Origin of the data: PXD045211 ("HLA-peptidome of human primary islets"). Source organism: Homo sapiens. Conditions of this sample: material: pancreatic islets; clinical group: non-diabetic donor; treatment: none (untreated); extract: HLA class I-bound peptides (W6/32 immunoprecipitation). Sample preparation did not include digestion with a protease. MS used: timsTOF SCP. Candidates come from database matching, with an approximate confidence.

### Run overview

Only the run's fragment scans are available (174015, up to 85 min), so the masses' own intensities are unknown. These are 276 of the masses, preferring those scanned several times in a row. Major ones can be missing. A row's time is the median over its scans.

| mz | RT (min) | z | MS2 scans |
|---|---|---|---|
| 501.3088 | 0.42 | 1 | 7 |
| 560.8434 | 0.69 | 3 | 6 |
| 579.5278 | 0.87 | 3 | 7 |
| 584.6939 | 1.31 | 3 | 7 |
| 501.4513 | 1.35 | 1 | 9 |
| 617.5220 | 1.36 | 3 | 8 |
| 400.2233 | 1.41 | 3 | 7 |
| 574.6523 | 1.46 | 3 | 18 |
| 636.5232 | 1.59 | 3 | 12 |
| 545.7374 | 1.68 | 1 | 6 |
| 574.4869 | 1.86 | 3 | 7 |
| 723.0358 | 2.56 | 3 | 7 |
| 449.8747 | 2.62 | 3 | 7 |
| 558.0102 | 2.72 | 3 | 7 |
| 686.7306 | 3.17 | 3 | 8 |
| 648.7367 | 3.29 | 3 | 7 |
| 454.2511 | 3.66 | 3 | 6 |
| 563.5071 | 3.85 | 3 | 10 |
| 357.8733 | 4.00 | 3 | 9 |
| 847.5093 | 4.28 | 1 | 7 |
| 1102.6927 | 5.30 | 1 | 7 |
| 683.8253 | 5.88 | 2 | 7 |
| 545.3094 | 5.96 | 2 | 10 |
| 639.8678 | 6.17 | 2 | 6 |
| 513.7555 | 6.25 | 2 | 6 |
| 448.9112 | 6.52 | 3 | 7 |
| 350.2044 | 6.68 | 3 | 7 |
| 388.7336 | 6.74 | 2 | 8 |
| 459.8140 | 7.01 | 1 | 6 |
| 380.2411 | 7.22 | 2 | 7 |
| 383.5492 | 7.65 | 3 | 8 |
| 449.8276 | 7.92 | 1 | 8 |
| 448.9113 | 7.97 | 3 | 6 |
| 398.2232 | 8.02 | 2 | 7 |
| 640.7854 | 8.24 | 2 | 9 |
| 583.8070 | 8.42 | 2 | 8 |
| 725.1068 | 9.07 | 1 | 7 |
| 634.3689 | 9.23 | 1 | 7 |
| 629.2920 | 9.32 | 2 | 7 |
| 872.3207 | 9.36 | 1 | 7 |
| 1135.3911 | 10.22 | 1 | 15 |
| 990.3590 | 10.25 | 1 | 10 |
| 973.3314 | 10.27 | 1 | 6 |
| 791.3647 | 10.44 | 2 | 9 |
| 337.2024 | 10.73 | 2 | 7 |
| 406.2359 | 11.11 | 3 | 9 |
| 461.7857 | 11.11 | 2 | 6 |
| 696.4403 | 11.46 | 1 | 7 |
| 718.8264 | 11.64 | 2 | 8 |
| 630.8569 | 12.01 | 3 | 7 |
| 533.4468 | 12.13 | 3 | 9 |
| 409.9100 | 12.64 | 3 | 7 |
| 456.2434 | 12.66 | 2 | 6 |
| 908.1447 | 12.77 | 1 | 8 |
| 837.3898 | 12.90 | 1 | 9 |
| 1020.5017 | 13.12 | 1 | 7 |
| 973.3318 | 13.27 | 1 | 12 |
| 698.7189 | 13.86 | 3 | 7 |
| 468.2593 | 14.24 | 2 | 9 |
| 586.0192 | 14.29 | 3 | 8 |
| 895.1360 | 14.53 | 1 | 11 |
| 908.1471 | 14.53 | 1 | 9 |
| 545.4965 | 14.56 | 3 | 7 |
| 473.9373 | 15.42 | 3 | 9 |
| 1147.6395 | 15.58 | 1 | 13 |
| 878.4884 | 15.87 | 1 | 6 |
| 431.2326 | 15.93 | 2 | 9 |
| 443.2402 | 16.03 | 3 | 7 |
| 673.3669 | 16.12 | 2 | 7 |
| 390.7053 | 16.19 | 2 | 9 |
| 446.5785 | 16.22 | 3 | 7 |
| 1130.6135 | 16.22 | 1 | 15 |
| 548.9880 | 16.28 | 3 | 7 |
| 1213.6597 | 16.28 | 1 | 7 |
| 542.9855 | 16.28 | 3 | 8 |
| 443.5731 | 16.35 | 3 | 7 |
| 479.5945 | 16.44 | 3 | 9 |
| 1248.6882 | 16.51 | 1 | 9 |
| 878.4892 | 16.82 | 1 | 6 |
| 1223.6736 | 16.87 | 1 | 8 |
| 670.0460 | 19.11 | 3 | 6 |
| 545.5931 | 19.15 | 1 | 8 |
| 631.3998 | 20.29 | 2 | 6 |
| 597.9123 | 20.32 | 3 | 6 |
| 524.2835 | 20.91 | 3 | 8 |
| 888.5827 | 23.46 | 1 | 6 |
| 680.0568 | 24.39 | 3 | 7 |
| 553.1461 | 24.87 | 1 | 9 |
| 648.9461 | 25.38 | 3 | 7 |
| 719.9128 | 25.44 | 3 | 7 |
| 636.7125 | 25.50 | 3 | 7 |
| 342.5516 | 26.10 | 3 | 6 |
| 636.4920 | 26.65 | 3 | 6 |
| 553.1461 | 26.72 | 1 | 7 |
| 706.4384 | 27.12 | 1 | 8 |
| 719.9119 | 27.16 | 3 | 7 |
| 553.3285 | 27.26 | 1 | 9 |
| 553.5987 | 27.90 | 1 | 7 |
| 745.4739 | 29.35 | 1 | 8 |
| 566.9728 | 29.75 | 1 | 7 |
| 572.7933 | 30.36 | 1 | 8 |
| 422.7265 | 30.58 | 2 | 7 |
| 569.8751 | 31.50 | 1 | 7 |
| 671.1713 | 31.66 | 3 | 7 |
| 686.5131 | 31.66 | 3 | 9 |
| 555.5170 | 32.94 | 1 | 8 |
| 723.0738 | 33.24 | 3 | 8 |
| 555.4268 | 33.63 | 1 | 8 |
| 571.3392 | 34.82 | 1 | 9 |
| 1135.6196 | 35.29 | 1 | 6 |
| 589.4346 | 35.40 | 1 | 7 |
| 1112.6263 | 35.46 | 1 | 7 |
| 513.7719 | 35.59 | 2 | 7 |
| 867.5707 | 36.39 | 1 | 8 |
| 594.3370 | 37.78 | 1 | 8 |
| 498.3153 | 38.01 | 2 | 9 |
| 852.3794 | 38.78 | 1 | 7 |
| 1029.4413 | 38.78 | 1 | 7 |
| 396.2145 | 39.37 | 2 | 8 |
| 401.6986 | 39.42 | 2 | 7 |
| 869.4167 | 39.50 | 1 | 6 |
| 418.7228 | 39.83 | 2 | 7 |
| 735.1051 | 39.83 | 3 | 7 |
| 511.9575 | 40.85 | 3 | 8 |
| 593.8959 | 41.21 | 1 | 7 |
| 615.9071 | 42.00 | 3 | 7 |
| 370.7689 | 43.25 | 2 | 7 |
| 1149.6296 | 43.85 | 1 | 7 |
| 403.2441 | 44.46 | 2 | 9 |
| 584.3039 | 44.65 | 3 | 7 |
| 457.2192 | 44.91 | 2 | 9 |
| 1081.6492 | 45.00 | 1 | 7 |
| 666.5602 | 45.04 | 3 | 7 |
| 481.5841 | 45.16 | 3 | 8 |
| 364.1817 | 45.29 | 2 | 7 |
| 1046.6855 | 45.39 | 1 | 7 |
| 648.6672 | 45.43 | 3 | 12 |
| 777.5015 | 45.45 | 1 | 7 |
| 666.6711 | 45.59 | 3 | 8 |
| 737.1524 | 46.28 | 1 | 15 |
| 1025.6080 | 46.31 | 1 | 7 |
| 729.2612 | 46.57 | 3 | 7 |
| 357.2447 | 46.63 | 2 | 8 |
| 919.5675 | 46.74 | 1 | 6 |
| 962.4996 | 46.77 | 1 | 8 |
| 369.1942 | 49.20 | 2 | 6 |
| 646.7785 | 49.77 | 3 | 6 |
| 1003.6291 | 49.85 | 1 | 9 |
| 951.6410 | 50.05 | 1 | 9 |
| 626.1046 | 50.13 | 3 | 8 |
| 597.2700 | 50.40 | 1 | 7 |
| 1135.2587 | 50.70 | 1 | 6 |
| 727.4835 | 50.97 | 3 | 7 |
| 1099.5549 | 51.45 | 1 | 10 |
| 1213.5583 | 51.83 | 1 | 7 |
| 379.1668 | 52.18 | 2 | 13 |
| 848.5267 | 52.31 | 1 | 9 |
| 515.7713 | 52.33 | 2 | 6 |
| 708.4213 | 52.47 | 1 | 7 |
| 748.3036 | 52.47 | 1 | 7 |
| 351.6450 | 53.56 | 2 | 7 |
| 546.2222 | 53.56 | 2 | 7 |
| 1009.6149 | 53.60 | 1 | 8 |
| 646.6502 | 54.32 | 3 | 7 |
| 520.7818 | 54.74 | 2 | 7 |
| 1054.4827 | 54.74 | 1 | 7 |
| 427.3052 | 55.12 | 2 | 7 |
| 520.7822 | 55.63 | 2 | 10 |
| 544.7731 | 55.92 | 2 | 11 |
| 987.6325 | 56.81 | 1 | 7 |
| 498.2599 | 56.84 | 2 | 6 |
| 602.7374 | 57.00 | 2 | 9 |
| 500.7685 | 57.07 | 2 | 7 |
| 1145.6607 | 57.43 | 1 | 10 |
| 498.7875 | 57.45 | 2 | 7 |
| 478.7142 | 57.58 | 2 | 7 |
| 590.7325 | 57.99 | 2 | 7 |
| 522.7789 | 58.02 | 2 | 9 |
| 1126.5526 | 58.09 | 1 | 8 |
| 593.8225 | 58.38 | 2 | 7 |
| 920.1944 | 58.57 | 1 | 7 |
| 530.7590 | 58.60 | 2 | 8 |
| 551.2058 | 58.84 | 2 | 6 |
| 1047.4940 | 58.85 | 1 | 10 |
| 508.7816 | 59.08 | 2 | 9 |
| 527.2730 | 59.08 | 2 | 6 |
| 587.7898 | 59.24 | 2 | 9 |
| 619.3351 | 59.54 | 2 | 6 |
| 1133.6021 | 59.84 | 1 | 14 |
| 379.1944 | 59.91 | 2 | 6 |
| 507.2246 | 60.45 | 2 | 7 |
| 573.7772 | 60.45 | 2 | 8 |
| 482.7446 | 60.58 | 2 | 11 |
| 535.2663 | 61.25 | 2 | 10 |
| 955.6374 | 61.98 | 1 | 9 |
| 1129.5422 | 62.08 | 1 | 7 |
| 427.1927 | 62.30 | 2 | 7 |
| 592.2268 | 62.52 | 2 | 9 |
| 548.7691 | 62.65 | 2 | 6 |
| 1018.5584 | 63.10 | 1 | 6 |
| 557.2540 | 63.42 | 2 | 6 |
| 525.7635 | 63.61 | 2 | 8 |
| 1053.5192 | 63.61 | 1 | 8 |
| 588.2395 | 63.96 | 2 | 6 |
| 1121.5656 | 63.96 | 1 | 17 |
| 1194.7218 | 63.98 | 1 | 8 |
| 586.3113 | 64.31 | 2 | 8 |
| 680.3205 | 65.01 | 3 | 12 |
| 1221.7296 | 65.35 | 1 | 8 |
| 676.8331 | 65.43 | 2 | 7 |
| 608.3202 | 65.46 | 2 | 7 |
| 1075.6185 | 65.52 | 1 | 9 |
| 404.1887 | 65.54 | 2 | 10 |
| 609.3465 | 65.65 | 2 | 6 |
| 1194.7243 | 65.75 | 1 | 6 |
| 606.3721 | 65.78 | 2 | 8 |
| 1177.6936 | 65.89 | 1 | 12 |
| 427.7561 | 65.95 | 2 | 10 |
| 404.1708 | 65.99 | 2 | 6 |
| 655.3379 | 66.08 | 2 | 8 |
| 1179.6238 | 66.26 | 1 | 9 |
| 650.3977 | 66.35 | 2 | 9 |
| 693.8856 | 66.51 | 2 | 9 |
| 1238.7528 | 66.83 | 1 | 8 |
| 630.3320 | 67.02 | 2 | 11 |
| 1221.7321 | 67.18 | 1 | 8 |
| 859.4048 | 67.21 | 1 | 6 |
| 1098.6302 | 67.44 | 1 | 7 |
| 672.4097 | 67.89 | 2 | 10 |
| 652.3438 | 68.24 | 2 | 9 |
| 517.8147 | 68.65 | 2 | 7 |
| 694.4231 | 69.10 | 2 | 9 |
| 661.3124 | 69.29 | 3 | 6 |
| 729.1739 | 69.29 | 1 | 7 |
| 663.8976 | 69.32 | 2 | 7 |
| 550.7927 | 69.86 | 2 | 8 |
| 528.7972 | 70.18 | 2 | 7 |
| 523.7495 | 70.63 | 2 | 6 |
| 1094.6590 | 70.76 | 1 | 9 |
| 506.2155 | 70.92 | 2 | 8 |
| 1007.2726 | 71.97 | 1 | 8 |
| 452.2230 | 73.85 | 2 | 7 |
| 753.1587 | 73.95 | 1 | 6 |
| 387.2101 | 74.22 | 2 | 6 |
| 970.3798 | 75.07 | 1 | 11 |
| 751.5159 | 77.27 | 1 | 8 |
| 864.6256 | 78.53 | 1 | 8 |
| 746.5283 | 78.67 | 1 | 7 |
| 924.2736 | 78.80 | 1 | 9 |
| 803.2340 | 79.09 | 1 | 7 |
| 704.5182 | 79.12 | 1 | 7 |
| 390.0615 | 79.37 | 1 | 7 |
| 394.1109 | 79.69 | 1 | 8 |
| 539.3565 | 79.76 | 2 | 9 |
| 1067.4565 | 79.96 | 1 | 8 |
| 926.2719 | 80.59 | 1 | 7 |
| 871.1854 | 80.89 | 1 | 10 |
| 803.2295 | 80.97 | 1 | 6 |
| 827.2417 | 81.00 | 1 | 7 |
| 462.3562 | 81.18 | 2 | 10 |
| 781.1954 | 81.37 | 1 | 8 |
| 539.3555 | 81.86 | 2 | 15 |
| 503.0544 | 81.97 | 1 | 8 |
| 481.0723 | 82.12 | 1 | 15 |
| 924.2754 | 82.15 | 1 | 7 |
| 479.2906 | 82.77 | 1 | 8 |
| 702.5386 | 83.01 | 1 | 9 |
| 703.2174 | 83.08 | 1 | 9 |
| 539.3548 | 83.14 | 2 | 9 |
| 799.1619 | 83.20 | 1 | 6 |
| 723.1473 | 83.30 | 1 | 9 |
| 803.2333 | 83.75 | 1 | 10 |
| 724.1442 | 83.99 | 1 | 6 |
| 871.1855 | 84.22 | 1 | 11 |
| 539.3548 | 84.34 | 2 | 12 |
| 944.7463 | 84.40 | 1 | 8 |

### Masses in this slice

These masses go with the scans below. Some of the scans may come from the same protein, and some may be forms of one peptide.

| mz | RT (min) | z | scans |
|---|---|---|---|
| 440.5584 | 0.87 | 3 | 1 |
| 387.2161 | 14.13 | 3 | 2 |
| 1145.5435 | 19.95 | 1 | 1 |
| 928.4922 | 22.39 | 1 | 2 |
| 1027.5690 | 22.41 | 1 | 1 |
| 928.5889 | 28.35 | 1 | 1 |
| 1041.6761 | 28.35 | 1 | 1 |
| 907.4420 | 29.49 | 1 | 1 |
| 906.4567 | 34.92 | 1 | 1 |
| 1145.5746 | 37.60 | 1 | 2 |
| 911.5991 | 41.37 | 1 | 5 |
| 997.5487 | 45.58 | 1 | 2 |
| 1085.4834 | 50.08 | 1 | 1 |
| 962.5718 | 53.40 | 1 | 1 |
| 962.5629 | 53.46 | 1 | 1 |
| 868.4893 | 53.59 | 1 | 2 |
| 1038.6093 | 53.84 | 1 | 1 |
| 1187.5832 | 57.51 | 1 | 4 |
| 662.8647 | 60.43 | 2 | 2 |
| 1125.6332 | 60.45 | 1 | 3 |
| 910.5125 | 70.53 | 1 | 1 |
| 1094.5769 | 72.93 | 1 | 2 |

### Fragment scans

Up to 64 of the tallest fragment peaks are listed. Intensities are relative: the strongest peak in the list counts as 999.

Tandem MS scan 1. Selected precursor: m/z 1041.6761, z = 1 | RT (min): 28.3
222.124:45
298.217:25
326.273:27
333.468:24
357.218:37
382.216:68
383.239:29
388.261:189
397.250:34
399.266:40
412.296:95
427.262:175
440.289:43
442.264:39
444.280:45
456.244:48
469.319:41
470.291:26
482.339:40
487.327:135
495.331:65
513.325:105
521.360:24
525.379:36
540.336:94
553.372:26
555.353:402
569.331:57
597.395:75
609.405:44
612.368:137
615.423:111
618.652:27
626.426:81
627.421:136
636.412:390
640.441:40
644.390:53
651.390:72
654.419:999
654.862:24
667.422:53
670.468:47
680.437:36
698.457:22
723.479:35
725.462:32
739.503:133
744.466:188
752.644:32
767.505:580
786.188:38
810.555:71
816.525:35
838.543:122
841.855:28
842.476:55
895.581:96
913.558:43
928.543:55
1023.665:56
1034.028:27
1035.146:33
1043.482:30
Matched peaks: 388.261 (y4), 487.327 (y5), 615.423 (y6), 744.466 (y7), 298.217 (b3), 427.262 (b4), 555.353 (b5), 654.419 (b6), 767.505 (b7), 838.543 (b8), 895.581 (b9), 470.291 (y5-NH3), 636.412 (b6-H2O), 399.266 (a4), 626.426 (a6), 739.503 (a7), 810.555 (a8), 1023.665 (precursor-H2O), 357.218 (int. EKV), 412.296 (int. KVLA), 442.264 (int. LAEK)
Candidate: LLAEKVLAGK
Reliability: 0.99

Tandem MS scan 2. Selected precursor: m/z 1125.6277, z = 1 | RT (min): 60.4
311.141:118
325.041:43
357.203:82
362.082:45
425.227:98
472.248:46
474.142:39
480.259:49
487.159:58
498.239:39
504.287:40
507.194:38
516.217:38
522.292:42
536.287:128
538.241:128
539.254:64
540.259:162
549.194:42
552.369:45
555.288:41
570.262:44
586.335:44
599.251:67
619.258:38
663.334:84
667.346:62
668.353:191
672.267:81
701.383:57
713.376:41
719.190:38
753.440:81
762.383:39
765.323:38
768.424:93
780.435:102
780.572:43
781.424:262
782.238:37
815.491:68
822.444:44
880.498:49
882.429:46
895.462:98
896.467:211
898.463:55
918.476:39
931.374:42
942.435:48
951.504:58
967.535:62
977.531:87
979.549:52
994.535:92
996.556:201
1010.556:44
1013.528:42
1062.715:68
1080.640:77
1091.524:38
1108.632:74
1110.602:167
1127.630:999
Matched peaks: 815.491 (y7), 311.141 (b2), 539.254 (b4), 667.346 (b5), 780.435 (b6), 895.462 (b7), 994.535 (b8)
Candidate: YFLDKIDVI
Reliability: 0.90

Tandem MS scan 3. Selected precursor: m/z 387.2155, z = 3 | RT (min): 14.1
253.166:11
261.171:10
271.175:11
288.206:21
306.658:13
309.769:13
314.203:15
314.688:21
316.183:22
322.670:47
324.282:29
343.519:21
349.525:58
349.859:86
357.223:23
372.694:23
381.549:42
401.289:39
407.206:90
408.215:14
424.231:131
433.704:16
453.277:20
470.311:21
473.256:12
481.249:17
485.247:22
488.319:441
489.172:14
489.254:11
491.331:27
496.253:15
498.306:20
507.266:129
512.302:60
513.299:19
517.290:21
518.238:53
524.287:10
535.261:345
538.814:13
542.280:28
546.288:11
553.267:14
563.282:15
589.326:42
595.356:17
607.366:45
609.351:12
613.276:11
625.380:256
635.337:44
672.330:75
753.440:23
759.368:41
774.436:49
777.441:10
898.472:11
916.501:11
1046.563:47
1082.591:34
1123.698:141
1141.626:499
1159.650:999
Matched peaks: 288.206 (y2), 401.289 (y3), 488.319 (y4), 625.380 (y5), 753.440 (y6), 916.501 (y7), 407.206 (b3), 535.261 (b4), 672.330 (b5), 759.368 (b6), 271.175 (y2-NH3), 470.311 (y4-H2O), 607.366 (y5-H2O), 898.472 (y7-H2O), 518.238 (b4-NH3), 507.266 (a4), 381.549 (precursor-NH3³⁺), 1159.650 (precursor), 357.223 (int. SLR), 408.215 (b3 isotope)
Candidate: RSYQHSLRL
Reliability: 0.99

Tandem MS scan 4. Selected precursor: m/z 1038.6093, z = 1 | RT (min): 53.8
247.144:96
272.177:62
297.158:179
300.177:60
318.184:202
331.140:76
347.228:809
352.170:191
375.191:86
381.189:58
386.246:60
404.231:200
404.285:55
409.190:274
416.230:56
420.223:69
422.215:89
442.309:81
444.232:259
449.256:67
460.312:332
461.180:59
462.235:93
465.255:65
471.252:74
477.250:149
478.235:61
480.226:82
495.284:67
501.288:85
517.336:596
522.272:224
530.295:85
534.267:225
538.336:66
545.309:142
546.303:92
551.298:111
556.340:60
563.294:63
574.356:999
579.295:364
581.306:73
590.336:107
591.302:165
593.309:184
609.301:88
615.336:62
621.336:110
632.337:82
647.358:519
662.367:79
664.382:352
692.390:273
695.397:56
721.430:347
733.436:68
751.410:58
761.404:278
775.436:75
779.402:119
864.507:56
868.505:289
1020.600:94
Matched peaks: 347.228 (y3), 460.312 (y4), 517.336 (y5), 574.356 (y6), 721.430 (y7), 868.505 (y8), 318.184 (b3), 465.255 (b4), 522.272 (b5), 579.295 (b6), 692.390 (b7), 779.402 (b8), 442.309 (y4-H2O), 556.340 (y6-H2O), 761.404 (b8-H2O), 551.298 (a6), 664.382 (a7), 751.410 (a8), 1020.600 (precursor-H2O), 247.144 (int. VF), 352.170 (int. FFG), 409.190 (int. FFGG)
Candidate: AVFFGGLSIK
Reliability: 0.99

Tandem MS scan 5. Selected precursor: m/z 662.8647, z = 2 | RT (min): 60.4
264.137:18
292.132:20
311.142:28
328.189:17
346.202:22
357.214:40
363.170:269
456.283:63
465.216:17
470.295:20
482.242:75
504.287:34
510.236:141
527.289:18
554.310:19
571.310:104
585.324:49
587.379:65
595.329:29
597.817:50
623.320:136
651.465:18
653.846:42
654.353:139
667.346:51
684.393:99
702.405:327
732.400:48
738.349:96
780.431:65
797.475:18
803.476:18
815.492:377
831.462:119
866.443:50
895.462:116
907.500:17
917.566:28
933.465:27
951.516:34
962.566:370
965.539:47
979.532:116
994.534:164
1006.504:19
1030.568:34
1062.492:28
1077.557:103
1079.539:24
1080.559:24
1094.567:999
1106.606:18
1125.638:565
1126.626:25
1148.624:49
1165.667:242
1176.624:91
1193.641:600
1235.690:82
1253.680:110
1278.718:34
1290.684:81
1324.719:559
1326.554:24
Against scan 2, this peptide measures about 199.09 Da heavier. Shared peaks include that scan's y7. Shifted by that mass: scan 2's b2 to 510.236 (b4 here), b4 to 738.349 (b6 here), b5 to 866.443 (b7 here), b6 to 979.532 (b8 here), b7 to 1094.567 (b9 here).
Matched peaks: 346.202 (y3), 587.379 (y5), 702.405 (y6), 815.492 (y7), 962.566 (y8), 1125.638 (y9), 1253.680 (y10), 363.170 (b3), 510.236 (b4), 623.320 (b5), 738.349 (b6), 866.443 (b7), 979.532 (b8), 1094.567 (b9), 1193.641 (b10), 328.189 (y3-H2O), 684.393 (y6-H2O), 797.475 (y7-H2O), 554.310 (y9-H2O²⁺), 1235.690 (y10-H2O), 1077.557 (b9-NH3), 1176.624 (b10-NH3), 482.242 (a4), 595.329 (a5), 653.846 (precursor-H2O²⁺), 654.353 (precursor-NH3²⁺), 1324.719 (precursor), 264.137 (int. QY-CO), 292.132 (int. QY), 311.142 (int. YF), 357.214 (int. LDK), 456.283 (int. KIDV), 470.295 (int. LDKI), 504.287 (int. FLDK), 1126.626 (y9 isotope)
Candidate: AQYFLDKIDVI
Reliability: 0.99

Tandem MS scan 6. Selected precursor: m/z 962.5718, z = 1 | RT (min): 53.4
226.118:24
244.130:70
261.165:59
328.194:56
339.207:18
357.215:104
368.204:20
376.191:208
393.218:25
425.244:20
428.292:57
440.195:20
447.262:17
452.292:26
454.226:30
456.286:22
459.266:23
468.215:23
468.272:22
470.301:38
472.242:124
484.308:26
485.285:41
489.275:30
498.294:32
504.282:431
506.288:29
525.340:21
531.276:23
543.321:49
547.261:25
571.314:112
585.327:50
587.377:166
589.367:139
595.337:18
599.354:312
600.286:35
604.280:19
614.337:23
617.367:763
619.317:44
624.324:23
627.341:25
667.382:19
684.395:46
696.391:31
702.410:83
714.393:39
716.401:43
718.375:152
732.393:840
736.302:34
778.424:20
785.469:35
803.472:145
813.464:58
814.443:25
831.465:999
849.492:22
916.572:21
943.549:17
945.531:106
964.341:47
Relative to scan 2, the neutral mass is about 163.06 Da lighter. Shifted by that mass: scan 2's b4 to 376.191 (b3 here), b5 to 504.282 (b4 here), b6 to 617.367 (b5 here), b7 to 732.393 (b6 here), b8 to 831.465 (b7 here).
Matched peaks: 587.377 (y5), 702.410 (y6), 261.165 (b2), 376.191 (b3), 504.282 (b4), 617.367 (b5), 732.393 (b6), 831.465 (b7), 684.395 (y6-H2O), 599.354 (b5-H2O), 714.393 (b6-H2O), 813.464 (b7-H2O), 814.443 (b7-NH3), 589.367 (a5), 803.472 (a7), 945.531 (precursor-NH3), 244.130 (int. DK), 357.215 (int. LDK), 456.286 (int. KIDV), 470.301 (int. LDKI), 472.242 (int. DKID)
Candidate: FLDKIDVI
Reliability: 0.99

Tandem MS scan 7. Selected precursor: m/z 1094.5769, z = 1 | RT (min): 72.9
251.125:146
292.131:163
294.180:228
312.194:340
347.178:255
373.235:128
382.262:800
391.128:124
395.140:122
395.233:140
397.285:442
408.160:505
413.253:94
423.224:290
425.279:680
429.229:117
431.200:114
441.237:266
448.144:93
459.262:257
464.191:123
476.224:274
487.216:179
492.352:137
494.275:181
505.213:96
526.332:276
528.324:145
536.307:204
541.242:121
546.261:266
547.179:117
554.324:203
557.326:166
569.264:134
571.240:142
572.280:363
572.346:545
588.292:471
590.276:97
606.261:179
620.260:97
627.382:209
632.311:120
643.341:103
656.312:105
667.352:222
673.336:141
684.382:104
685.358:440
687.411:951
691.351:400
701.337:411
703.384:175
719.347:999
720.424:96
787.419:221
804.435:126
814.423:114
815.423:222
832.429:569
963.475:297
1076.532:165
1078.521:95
Matched peaks: 687.411 (y6), 408.160 (b3), 505.213 (b4), 606.261 (b5), 719.347 (b6), 832.429 (b7), 963.475 (b8), 572.346 (y5-H2O), 701.337 (b6-H2O), 814.423 (b7-H2O), 251.125 (a2), 691.351 (a6), 804.435 (a7), 294.180 (int. PTL-H2O), 312.194 (int. PTL), 425.279 (int. PTLL), 441.237 (int. EPTL), 459.262 (int. TLLM)
Candidate: FMEPTLLML
Reliability: 0.99

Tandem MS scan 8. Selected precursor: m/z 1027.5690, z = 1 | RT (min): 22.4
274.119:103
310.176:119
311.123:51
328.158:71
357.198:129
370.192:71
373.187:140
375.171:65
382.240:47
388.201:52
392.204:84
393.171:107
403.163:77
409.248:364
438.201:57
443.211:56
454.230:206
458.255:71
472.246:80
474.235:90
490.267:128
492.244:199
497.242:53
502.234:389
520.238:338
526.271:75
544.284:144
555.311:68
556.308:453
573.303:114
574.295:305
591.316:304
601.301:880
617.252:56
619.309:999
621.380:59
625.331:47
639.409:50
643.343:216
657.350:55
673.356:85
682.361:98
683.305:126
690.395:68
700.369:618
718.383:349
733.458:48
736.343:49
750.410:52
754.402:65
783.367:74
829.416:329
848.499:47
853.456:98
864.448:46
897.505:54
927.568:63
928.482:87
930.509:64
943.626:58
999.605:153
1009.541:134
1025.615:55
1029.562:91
Matched peaks: 310.176 (y2), 409.248 (y3), 556.308 (y4), 643.343 (y5), 700.369 (y6), 829.416 (y7), 928.482 (y8), 472.246 (b5), 619.309 (b6), 718.383 (b7), 625.331 (y5-H2O), 682.361 (y6-H2O), 454.230 (b5-H2O), 601.301 (b6-H2O), 591.316 (a6), 690.395 (a7), 1009.541 (precursor-H2O), 497.242 (int. SFVY)
Candidate: VVEGSFVYK
Reliability: 0.90

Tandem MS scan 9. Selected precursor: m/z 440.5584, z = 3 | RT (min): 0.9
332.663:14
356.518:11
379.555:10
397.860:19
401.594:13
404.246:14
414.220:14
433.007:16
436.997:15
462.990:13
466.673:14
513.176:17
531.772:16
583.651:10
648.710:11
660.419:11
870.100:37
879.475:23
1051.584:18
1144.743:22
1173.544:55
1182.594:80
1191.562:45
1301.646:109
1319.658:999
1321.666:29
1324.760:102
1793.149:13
Matched peaks: 660.419 (y5), 404.246 (y6²⁺), 1182.594 (y9), 513.176 (b4), 1173.544 (b9), 1319.658 (precursor)
Candidate: HMDEFKRTQK
Reliability: 0.90

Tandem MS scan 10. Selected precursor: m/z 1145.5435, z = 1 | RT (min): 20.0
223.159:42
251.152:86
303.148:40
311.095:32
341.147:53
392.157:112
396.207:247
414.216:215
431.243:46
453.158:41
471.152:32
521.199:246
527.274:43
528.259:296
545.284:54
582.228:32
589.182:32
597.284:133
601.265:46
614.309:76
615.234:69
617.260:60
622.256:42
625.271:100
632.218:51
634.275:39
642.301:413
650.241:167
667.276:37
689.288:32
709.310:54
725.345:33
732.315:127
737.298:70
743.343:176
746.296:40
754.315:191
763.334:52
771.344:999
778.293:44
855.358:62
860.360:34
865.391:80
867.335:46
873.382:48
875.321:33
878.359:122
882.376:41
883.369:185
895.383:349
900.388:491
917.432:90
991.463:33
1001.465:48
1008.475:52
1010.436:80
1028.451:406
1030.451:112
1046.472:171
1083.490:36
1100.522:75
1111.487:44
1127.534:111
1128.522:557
Matched peaks: 732.315 (y6), 895.383 (y7), 1008.475 (y8), 251.152 (b2), 414.216 (b3), 528.259 (b4), 642.301 (b5), 771.344 (b6), 900.388 (b7), 1028.451 (b8), 878.359 (y7-NH3), 625.271 (b5-NH3), 754.315 (b6-NH3), 882.376 (b7-H2O), 883.369 (b7-NH3), 1010.436 (b8-H2O), 223.159 (a2), 614.309 (a5), 743.343 (a6), 392.157 (int. YNN), 521.199 (int. YNNE)
Candidate: HLYNNEEQV
Reliability: 0.99

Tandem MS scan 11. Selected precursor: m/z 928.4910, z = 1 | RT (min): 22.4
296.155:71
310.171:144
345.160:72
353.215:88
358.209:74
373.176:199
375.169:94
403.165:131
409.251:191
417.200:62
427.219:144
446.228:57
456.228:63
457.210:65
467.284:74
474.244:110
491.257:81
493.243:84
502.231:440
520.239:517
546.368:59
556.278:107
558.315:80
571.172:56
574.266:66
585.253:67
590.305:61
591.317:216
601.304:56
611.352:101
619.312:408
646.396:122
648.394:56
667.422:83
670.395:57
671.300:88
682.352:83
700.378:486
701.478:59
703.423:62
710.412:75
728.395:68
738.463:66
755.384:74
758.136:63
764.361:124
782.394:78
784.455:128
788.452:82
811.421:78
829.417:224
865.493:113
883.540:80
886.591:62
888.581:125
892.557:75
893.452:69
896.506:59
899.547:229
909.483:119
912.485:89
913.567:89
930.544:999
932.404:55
Against scan 8, the neutral mass is about 99.08 Da lighter. Recurring here: that scan's y2, y3, y6 and y7. Moved by the same mass: that scan's b5 to 373.176 (b4 here), b6 to 520.239 (b5 here), b7 to 619.312 (b6 here).
Matched peaks: 310.171 (y2), 409.251 (y3), 700.378 (y6), 829.417 (y7), 373.176 (b4), 520.239 (b5), 619.312 (b6), 782.394 (b7), 682.352 (y6-H2O), 811.421 (y7-H2O), 502.231 (b5-H2O), 601.304 (b6-H2O), 764.361 (b7-H2O), 591.317 (a6)
Candidate: VEGSFVYK
Reliability: 0.99

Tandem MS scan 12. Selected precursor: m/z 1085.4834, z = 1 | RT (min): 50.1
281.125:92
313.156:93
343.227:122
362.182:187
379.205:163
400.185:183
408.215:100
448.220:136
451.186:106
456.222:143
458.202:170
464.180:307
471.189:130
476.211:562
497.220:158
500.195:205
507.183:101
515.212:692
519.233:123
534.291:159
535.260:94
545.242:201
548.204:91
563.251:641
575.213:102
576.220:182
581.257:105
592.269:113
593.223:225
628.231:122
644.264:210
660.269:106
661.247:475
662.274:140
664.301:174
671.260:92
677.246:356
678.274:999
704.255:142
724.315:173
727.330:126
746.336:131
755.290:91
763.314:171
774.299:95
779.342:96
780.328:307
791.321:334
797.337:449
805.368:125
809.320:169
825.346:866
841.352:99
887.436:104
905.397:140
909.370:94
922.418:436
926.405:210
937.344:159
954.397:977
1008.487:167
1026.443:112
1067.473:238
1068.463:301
Matched peaks: 408.215 (y3), 724.315 (y6), 922.418 (y8), 362.182 (b3), 476.211 (b4), 563.251 (b5), 678.274 (b6), 825.346 (b7), 954.397 (b8), 592.269 (y5-H2O), 905.397 (y8-NH3), 458.202 (b4-H2O), 545.242 (b5-H2O), 660.269 (b6-H2O), 661.247 (b6-NH3), 937.344 (b8-NH3), 448.220 (a4), 535.260 (a5), 926.405 (a8), 1067.473 (precursor-H2O), 1068.463 (precursor-NH3), 313.156 (int. PTN), 400.185 (int. PTNS), 464.180 (int. NSDF), 515.212 (int. PTNSD), 662.274 (int. PTNSDF)
Candidate: YPTNSDFEL
Reliability: 0.99

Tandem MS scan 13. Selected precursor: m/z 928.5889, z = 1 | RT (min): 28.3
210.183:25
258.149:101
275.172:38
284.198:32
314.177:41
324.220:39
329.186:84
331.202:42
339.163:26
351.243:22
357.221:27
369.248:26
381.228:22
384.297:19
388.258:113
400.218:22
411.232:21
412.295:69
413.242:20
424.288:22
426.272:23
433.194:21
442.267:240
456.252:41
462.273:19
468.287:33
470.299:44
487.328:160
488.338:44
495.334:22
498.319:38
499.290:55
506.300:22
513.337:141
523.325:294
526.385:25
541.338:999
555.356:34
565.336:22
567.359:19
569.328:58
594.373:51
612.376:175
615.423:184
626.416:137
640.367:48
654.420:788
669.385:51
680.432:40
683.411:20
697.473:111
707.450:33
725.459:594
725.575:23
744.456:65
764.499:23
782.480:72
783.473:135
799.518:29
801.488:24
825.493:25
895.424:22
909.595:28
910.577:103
Against scan 1, the neutral mass is about 113.09 Da lighter. The peaks in common include that scan's y4, y5, y6 and y7. Moved by the same mass: that scan's b4 to 314.177 (b3 here), b5 to 442.267 (b4 here), b6 to 541.338 (b5 here), b7 to 654.420 (b6 here), b8 to 725.459 (b7 here).
Matched peaks: 275.172 (y3), 388.258 (y4), 487.328 (y5), 615.423 (y6), 744.456 (y7), 314.177 (b3), 442.267 (b4), 541.338 (b5), 654.420 (b6), 725.459 (b7), 782.480 (b8), 470.299 (y5-NH3), 523.325 (b5-H2O), 707.450 (b7-H2O), 513.337 (a5), 697.473 (a7), 910.577 (precursor-H2O), 258.149 (int. EK), 284.198 (int. VLA), 329.186 (int. AEK), 357.221 (int. EKV), 412.295 (int. KVLA), 488.338 (y5 isotope)
Candidate: LAEKVLAGK
Reliability: 0.99

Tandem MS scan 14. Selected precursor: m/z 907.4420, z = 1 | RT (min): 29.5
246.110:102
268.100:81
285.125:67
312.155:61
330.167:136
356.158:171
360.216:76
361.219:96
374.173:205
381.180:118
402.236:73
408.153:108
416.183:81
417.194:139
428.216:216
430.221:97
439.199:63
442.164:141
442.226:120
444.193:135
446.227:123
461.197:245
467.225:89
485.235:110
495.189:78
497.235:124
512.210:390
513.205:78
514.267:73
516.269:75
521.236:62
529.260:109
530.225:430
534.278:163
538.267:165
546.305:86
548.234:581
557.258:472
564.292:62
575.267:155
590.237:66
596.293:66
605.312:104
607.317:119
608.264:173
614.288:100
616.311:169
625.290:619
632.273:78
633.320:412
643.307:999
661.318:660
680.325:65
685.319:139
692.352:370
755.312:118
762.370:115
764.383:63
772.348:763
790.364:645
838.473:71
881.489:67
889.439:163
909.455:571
Matched peaks: 360.216 (y3), 534.278 (y5), 605.312 (y6), 692.352 (y7), 374.173 (b4), 461.197 (b5), 548.234 (b6), 661.318 (b7), 790.364 (b8), 516.269 (y5-H2O), 356.158 (b4-H2O), 530.225 (b6-H2O), 643.307 (b7-H2O), 772.348 (b8-H2O), 633.320 (a7), 762.370 (a8), 889.439 (precursor-H2O), 246.110 (int. SAS), 312.155 (int. SLE-H2O), 330.167 (int. SLE), 417.194 (int. SSLE)
Candidate: SQSASSLEV
Reliability: 0.99

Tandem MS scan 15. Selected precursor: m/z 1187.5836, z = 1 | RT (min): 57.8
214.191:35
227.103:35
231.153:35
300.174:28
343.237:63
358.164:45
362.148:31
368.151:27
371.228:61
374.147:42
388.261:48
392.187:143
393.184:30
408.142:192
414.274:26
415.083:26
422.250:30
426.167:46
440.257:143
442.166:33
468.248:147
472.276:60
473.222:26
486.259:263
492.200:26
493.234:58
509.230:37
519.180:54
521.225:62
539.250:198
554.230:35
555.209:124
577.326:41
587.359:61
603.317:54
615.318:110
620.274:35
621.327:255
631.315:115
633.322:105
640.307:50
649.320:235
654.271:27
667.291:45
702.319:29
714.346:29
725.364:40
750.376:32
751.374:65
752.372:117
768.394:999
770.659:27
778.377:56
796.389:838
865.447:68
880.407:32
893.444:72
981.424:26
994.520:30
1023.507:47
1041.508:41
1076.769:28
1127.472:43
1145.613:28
Matched peaks: 392.187 (y3), 539.250 (y4), 702.319 (y5), 371.228 (b3), 486.259 (b4), 649.320 (b5), 796.389 (b6), 893.444 (b7), 468.248 (b4-H2O), 631.315 (b5-H2O), 778.377 (b6-H2O), 214.191 (a2), 343.237 (a3), 621.327 (a5), 768.394 (a6), 865.447 (a7), 358.164 (int. IED), 408.142 (int. EDY), 426.167 (int. DYF), 521.225 (int. IEDY), 555.209 (int. EDYF), 393.184 (y3 isotope)
Candidate: KIEDYFPEF
Reliability: 0.99

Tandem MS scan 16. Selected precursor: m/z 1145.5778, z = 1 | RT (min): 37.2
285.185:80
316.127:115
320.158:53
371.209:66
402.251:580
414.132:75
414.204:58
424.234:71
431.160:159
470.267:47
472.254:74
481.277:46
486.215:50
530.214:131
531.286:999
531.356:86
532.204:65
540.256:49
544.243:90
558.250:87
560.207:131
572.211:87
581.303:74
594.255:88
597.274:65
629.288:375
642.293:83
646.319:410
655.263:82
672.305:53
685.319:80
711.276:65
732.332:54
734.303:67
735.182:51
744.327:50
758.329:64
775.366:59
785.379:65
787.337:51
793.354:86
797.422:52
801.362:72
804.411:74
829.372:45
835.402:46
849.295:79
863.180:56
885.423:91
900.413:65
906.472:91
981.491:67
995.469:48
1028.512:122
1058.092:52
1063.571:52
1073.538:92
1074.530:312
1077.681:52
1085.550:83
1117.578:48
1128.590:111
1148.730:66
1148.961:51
Matched peaks: 402.251 (y4), 531.286 (y5), 646.319 (y6), 775.366 (y7), 1074.530 (y9), 371.209 (b3), 744.327 (b6), 801.362 (b7), 900.413 (b8), 629.288 (y6-NH3), 758.329 (y7-NH3), 597.274 (b5-H2O), 316.127 (int. WE), 431.160 (int. WED), 544.243 (int. LWED), 560.207 (int. WEDE)
Candidate: ALWEDEGVRA
Reliability: 0.95

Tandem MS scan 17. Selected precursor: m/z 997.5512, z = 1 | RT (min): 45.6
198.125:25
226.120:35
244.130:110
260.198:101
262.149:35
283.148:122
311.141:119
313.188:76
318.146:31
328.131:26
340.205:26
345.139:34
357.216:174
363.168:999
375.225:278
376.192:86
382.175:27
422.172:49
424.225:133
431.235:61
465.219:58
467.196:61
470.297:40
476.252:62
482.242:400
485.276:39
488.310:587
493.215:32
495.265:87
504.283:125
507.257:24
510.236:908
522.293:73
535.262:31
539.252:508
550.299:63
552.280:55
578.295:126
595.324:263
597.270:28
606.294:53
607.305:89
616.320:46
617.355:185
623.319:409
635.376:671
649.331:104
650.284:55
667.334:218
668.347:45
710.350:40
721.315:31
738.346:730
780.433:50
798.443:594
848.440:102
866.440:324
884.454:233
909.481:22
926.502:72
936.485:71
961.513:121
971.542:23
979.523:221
Compared with scan 5, this peptide measures about 327.17 Da lighter. The peaks in common include that scan's b3, b4, b5, b6 and b7. Shifted by that mass: scan 5's y6 to 375.225 (y3 here), y7 to 488.310 (y4 here), y10 to 926.502 (y7 here).
Matched peaks: 260.198 (y2), 375.225 (y3), 488.310 (y4), 635.376 (y5), 798.443 (y6), 926.502 (y7), 363.168 (b3), 510.236 (b4), 623.319 (b5), 738.346 (b6), 866.440 (b7), 357.216 (y3-H2O), 470.297 (y4-H2O), 780.433 (y6-H2O), 909.481 (y7-NH3), 493.215 (b4-NH3), 606.294 (b5-NH3), 721.315 (b6-NH3), 848.440 (b7-H2O), 482.242 (a4), 595.324 (a5), 710.350 (a6), 979.523 (precursor-H2O), 244.130 (int. DK), 283.148 (int. YF-CO), 311.141 (int. YF), 376.192 (int. FLD), 424.225 (int. YFL), 504.283 (int. FLDK), 539.252 (int. YFLD), 552.280 (int. QYFL)
Candidate: AQYFLDKI
Reliability: 0.99

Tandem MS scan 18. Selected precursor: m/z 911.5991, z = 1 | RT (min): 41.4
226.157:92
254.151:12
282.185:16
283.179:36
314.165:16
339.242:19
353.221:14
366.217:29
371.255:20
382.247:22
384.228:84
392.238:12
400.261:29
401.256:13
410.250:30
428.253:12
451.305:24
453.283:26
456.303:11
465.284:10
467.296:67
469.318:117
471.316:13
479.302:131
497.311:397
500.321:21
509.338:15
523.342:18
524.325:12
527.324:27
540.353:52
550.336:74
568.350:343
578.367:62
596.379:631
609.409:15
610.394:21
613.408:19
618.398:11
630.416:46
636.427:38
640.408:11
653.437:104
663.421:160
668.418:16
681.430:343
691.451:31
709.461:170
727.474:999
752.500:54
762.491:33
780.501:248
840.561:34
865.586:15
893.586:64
Matched peaks: 630.416 (y6), 727.474 (y7), 840.561 (y8), 282.185 (b3), 467.296 (b5), 568.350 (b6), 681.430 (b7), 780.501 (b8), 613.408 (y6-NH3), 709.461 (y7-H2O), 550.336 (b6-H2O), 663.421 (b7-H2O), 762.491 (b8-H2O), 540.353 (a6), 653.437 (a7), 752.500 (a8), 893.586 (precursor-H2O), 226.157 (int. PK), 283.179 (int. PKG), 339.242 (int. LPK), 384.228 (int. PKGT), 400.261 (int. KGTI), 497.311 (int. PKGTI), 596.379 (int. PKGTIV)
Candidate: ALPKGTIVL
Reliability: 0.99

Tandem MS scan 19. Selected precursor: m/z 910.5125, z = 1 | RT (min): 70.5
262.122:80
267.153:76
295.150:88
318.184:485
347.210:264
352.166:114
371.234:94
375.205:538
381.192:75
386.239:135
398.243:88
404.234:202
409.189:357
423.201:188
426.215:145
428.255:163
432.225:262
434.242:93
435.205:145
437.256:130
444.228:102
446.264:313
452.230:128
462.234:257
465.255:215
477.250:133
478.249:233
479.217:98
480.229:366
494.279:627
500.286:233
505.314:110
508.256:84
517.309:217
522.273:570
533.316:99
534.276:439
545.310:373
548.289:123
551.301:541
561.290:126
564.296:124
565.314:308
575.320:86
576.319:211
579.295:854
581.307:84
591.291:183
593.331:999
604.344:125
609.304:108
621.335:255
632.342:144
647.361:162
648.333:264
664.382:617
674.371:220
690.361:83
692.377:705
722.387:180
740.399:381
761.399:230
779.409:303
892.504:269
Against scan 4, the neutral mass is about 128.10 Da lighter. The peaks in common include that scan's b3, b4, b5, b6, b7 and b8. Shifted by that mass: that scan's y6 to 446.264 (y5 here), y7 to 593.331 (y6 here), y8 to 740.399 (y7 here).
Matched peaks: 446.264 (y5), 593.331 (y6), 740.399 (y7), 318.184 (b3), 465.255 (b4), 522.273 (b5), 579.295 (b6), 692.377 (b7), 779.409 (b8), 371.234 (y4-H2O), 428.255 (y5-H2O), 575.320 (y6-H2O), 722.387 (y7-H2O), 561.290 (b6-H2O), 674.371 (b7-H2O), 761.399 (b8-H2O), 437.256 (a4), 494.279 (a5), 551.301 (a6), 664.382 (a7), 892.504 (precursor-H2O), 262.122 (int. FGG), 352.166 (int. FFG), 375.205 (int. FGGL), 409.189 (int. FFGG)
Candidate: AVFFGGLSI
Reliability: 0.99

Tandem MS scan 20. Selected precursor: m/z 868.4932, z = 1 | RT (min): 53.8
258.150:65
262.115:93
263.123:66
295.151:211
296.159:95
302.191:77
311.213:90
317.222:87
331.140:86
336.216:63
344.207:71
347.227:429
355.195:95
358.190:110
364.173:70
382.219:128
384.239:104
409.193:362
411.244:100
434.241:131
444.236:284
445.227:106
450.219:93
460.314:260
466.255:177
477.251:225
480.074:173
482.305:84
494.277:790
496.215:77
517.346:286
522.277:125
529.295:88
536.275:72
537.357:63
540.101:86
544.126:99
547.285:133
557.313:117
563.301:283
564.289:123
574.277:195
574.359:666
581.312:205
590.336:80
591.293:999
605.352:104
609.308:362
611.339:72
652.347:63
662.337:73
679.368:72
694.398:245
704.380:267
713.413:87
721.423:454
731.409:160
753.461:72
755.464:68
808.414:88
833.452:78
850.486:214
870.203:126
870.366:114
Against scan 4, this peptide measures about 170.12 Da lighter. Recurring here: scan 4's y3, y4, y5, y6 and y7. Moved by the same mass: that scan's b7 to 522.277 (b5 here).
Matched peaks: 347.227 (y3), 460.314 (y4), 517.346 (y5), 574.359 (y6), 721.423 (y7), 295.151 (b2), 409.193 (b4), 522.277 (b5), 609.308 (b6), 557.313 (y6-NH3), 591.293 (b6-H2O), 704.380 (b7-H2O), 494.277 (a5), 581.312 (a6), 850.486 (precursor-H2O), 258.150 (int. GLS), 296.159 (b2 isotope)
Candidate: FFGGLSIK
Reliability: 0.95

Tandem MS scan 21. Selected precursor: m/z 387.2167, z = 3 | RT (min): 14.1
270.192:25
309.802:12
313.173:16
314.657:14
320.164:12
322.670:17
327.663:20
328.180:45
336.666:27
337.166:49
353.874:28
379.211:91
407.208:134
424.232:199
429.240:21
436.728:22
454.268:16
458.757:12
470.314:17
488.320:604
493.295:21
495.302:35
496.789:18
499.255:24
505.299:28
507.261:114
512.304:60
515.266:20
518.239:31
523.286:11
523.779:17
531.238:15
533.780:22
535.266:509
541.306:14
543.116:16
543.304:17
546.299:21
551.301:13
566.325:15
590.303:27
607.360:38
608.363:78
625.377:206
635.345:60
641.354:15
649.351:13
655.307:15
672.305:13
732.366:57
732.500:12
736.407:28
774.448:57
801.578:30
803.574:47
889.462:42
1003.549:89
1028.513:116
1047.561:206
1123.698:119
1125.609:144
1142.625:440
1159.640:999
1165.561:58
Same precursor as scan 3 and at about the same time. Shared peaks include that scan's b3, b4, y4 and y5.
Matched peaks: 488.320 (y4), 625.377 (y5), 458.757 (y7²⁺), 1003.549 (y8), 407.208 (b3), 535.266 (b4), 672.305 (b5), 336.666 (b5²⁺), 436.728 (b7²⁺), 1028.513 (b8), 270.192 (y2-H2O), 470.314 (y4-H2O), 607.360 (y5-H2O), 608.363 (y5-NH3), 736.407 (y6-NH3), 518.239 (b4-NH3), 655.307 (b5-NH3), 327.663 (b5-H2O²⁺), 379.211 (a3), 1159.640 (precursor)
Candidate: RSYQHSLRL
Reliability: 0.99

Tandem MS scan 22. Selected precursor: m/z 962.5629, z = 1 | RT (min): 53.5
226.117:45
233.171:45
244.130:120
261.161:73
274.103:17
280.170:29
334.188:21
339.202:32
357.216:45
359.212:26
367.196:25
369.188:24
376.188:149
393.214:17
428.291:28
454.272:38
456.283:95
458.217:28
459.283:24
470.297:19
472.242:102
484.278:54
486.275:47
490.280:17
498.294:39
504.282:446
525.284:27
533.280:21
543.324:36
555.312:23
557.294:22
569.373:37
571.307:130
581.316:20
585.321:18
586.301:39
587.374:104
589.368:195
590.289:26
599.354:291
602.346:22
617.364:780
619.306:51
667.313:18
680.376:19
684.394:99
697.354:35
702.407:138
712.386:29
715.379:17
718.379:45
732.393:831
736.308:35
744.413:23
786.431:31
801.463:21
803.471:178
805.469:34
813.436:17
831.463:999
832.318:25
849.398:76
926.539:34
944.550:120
Same precursor as scan 6 and at about the same time. The peaks in common include that scan's b2, b3, b4, b5, b6, b7, y5 and y6.
Matched peaks: 459.283 (y4), 587.374 (y5), 702.407 (y6), 261.161 (b2), 376.188 (b3), 504.282 (b4), 617.364 (b5), 732.393 (b6), 831.463 (b7), 569.373 (y5-H2O), 684.394 (y6-H2O), 486.275 (b4-H2O), 599.354 (b5-H2O), 589.368 (a5), 803.471 (a7), 944.550 (precursor-H2O), 244.130 (int. DK), 357.216 (int. LDK), 456.283 (int. KIDV), 470.297 (int. LDKI), 472.242 (int. DKID)
Candidate: FLDKIDVI
Reliability: 0.99

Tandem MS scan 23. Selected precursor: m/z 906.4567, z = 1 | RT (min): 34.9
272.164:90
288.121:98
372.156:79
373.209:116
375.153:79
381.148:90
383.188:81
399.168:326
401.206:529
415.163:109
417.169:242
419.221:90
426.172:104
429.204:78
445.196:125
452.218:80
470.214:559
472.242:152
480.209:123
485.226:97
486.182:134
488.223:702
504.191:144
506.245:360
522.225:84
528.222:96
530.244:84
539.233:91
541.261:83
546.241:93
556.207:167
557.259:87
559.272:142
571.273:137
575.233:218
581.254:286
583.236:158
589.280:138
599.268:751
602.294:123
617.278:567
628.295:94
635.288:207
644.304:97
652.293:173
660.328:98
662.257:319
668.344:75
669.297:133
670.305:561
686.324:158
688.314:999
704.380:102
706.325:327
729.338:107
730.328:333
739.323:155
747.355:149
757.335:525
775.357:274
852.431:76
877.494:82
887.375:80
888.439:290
Matched peaks: 419.221 (y4), 506.245 (y5), 635.288 (y6), 706.325 (y7), 272.164 (b3), 401.206 (b4), 488.223 (b5), 617.278 (b6), 688.314 (b7), 775.357 (b8), 383.188 (b4-H2O), 470.214 (b5-H2O), 599.268 (b6-H2O), 670.305 (b7-H2O), 757.335 (b8-H2O), 373.209 (a4), 589.280 (a6), 660.328 (a7), 747.355 (a8), 888.439 (precursor-H2O), 288.121 (int. AES), 375.153 (int. SEAS)
Candidate: SLAESEASL
Reliability: 0.95

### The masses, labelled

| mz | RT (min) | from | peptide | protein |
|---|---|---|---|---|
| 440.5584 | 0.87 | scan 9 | HMDEFKRTQK | LAMC2 |
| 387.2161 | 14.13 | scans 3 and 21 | RSYQHSLRL | LAMC2 |
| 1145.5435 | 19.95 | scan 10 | HLYNNEEQV | AKR1C1 (or a close relative) |
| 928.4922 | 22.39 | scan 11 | VEGSFVYK | GDI1 |
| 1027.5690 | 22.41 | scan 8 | VVEGSFVYK | GDI1 |
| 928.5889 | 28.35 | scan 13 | LAEKVLAGK | GNAS (or a close relative) |
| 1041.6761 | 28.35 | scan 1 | LLAEKVLAGK | GNAS |
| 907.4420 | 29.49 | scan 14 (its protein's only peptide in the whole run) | SQSASSLEV | BCAR1 (rests on one peptide) |
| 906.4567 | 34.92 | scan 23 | SLAESEASL | LAMC2 |
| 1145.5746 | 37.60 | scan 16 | ALWEDEGVRA | GNAS |
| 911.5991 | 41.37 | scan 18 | ALPKGTIVL | PTGR1 |
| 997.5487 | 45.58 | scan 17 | AQYFLDKI | GNAS |
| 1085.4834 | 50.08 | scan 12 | YPTNSDFEL | PTGR1 |
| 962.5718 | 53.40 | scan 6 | FLDKIDVI | GNAS |
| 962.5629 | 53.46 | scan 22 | FLDKIDVI | GNAS |
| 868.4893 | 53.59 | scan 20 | FFGGLSIK | DDX39B (or a close relative) |
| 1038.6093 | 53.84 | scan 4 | AVFFGGLSIK | DDX39B |
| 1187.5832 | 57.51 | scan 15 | KIEDYFPEF | GNAS |
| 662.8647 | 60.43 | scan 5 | AQYFLDKIDVI | GNAS |
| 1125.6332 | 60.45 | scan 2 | YFLDKIDVI | GNAS |
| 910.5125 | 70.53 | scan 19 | AVFFGGLSI | DDX39B |
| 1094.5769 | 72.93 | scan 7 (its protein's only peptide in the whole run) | FMEPTLLML | ABCF1 (rests on one peptide) |

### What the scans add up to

- Scans 1, 2, 5, 6, 13, 15, 16, 17 and 22: 8 peptides of Guanine nucleotide-binding protein G(s) subunit alpha isoforms short (GNAS, P63092). These scans cover residues 152-161, 175-185, 296-305 and 307-315 of its 394 residues. 1 of the peptides could also come from a close relative.
- Scans 3, 9, 21 and 23: 3 peptides of Laminin subunit gamma-2 (LAMC2, Q13753). These scans cover residues 729-737, 843-851 and 888-897 of its 1193 residues.
- Scans 4, 19 and 20: 3 peptides of Spliceosome RNA helicase DDX39B (DDX39B, Q13838). These scans cover residues 146-155 of its 428 residues. 1 of the peptides could also come from a close relative.
- Scans 8 and 11: 2 peptides of Rab GDP dissociation inhibitor alpha (GDI1, P31150). These scans cover residues 104-112 of its 447 residues.
- Scans 12 and 18: 2 peptides of Prostaglandin reductase 1 (PTGR1, Q14914). These scans cover residues 16-24 and 78-86 of its 329 residues.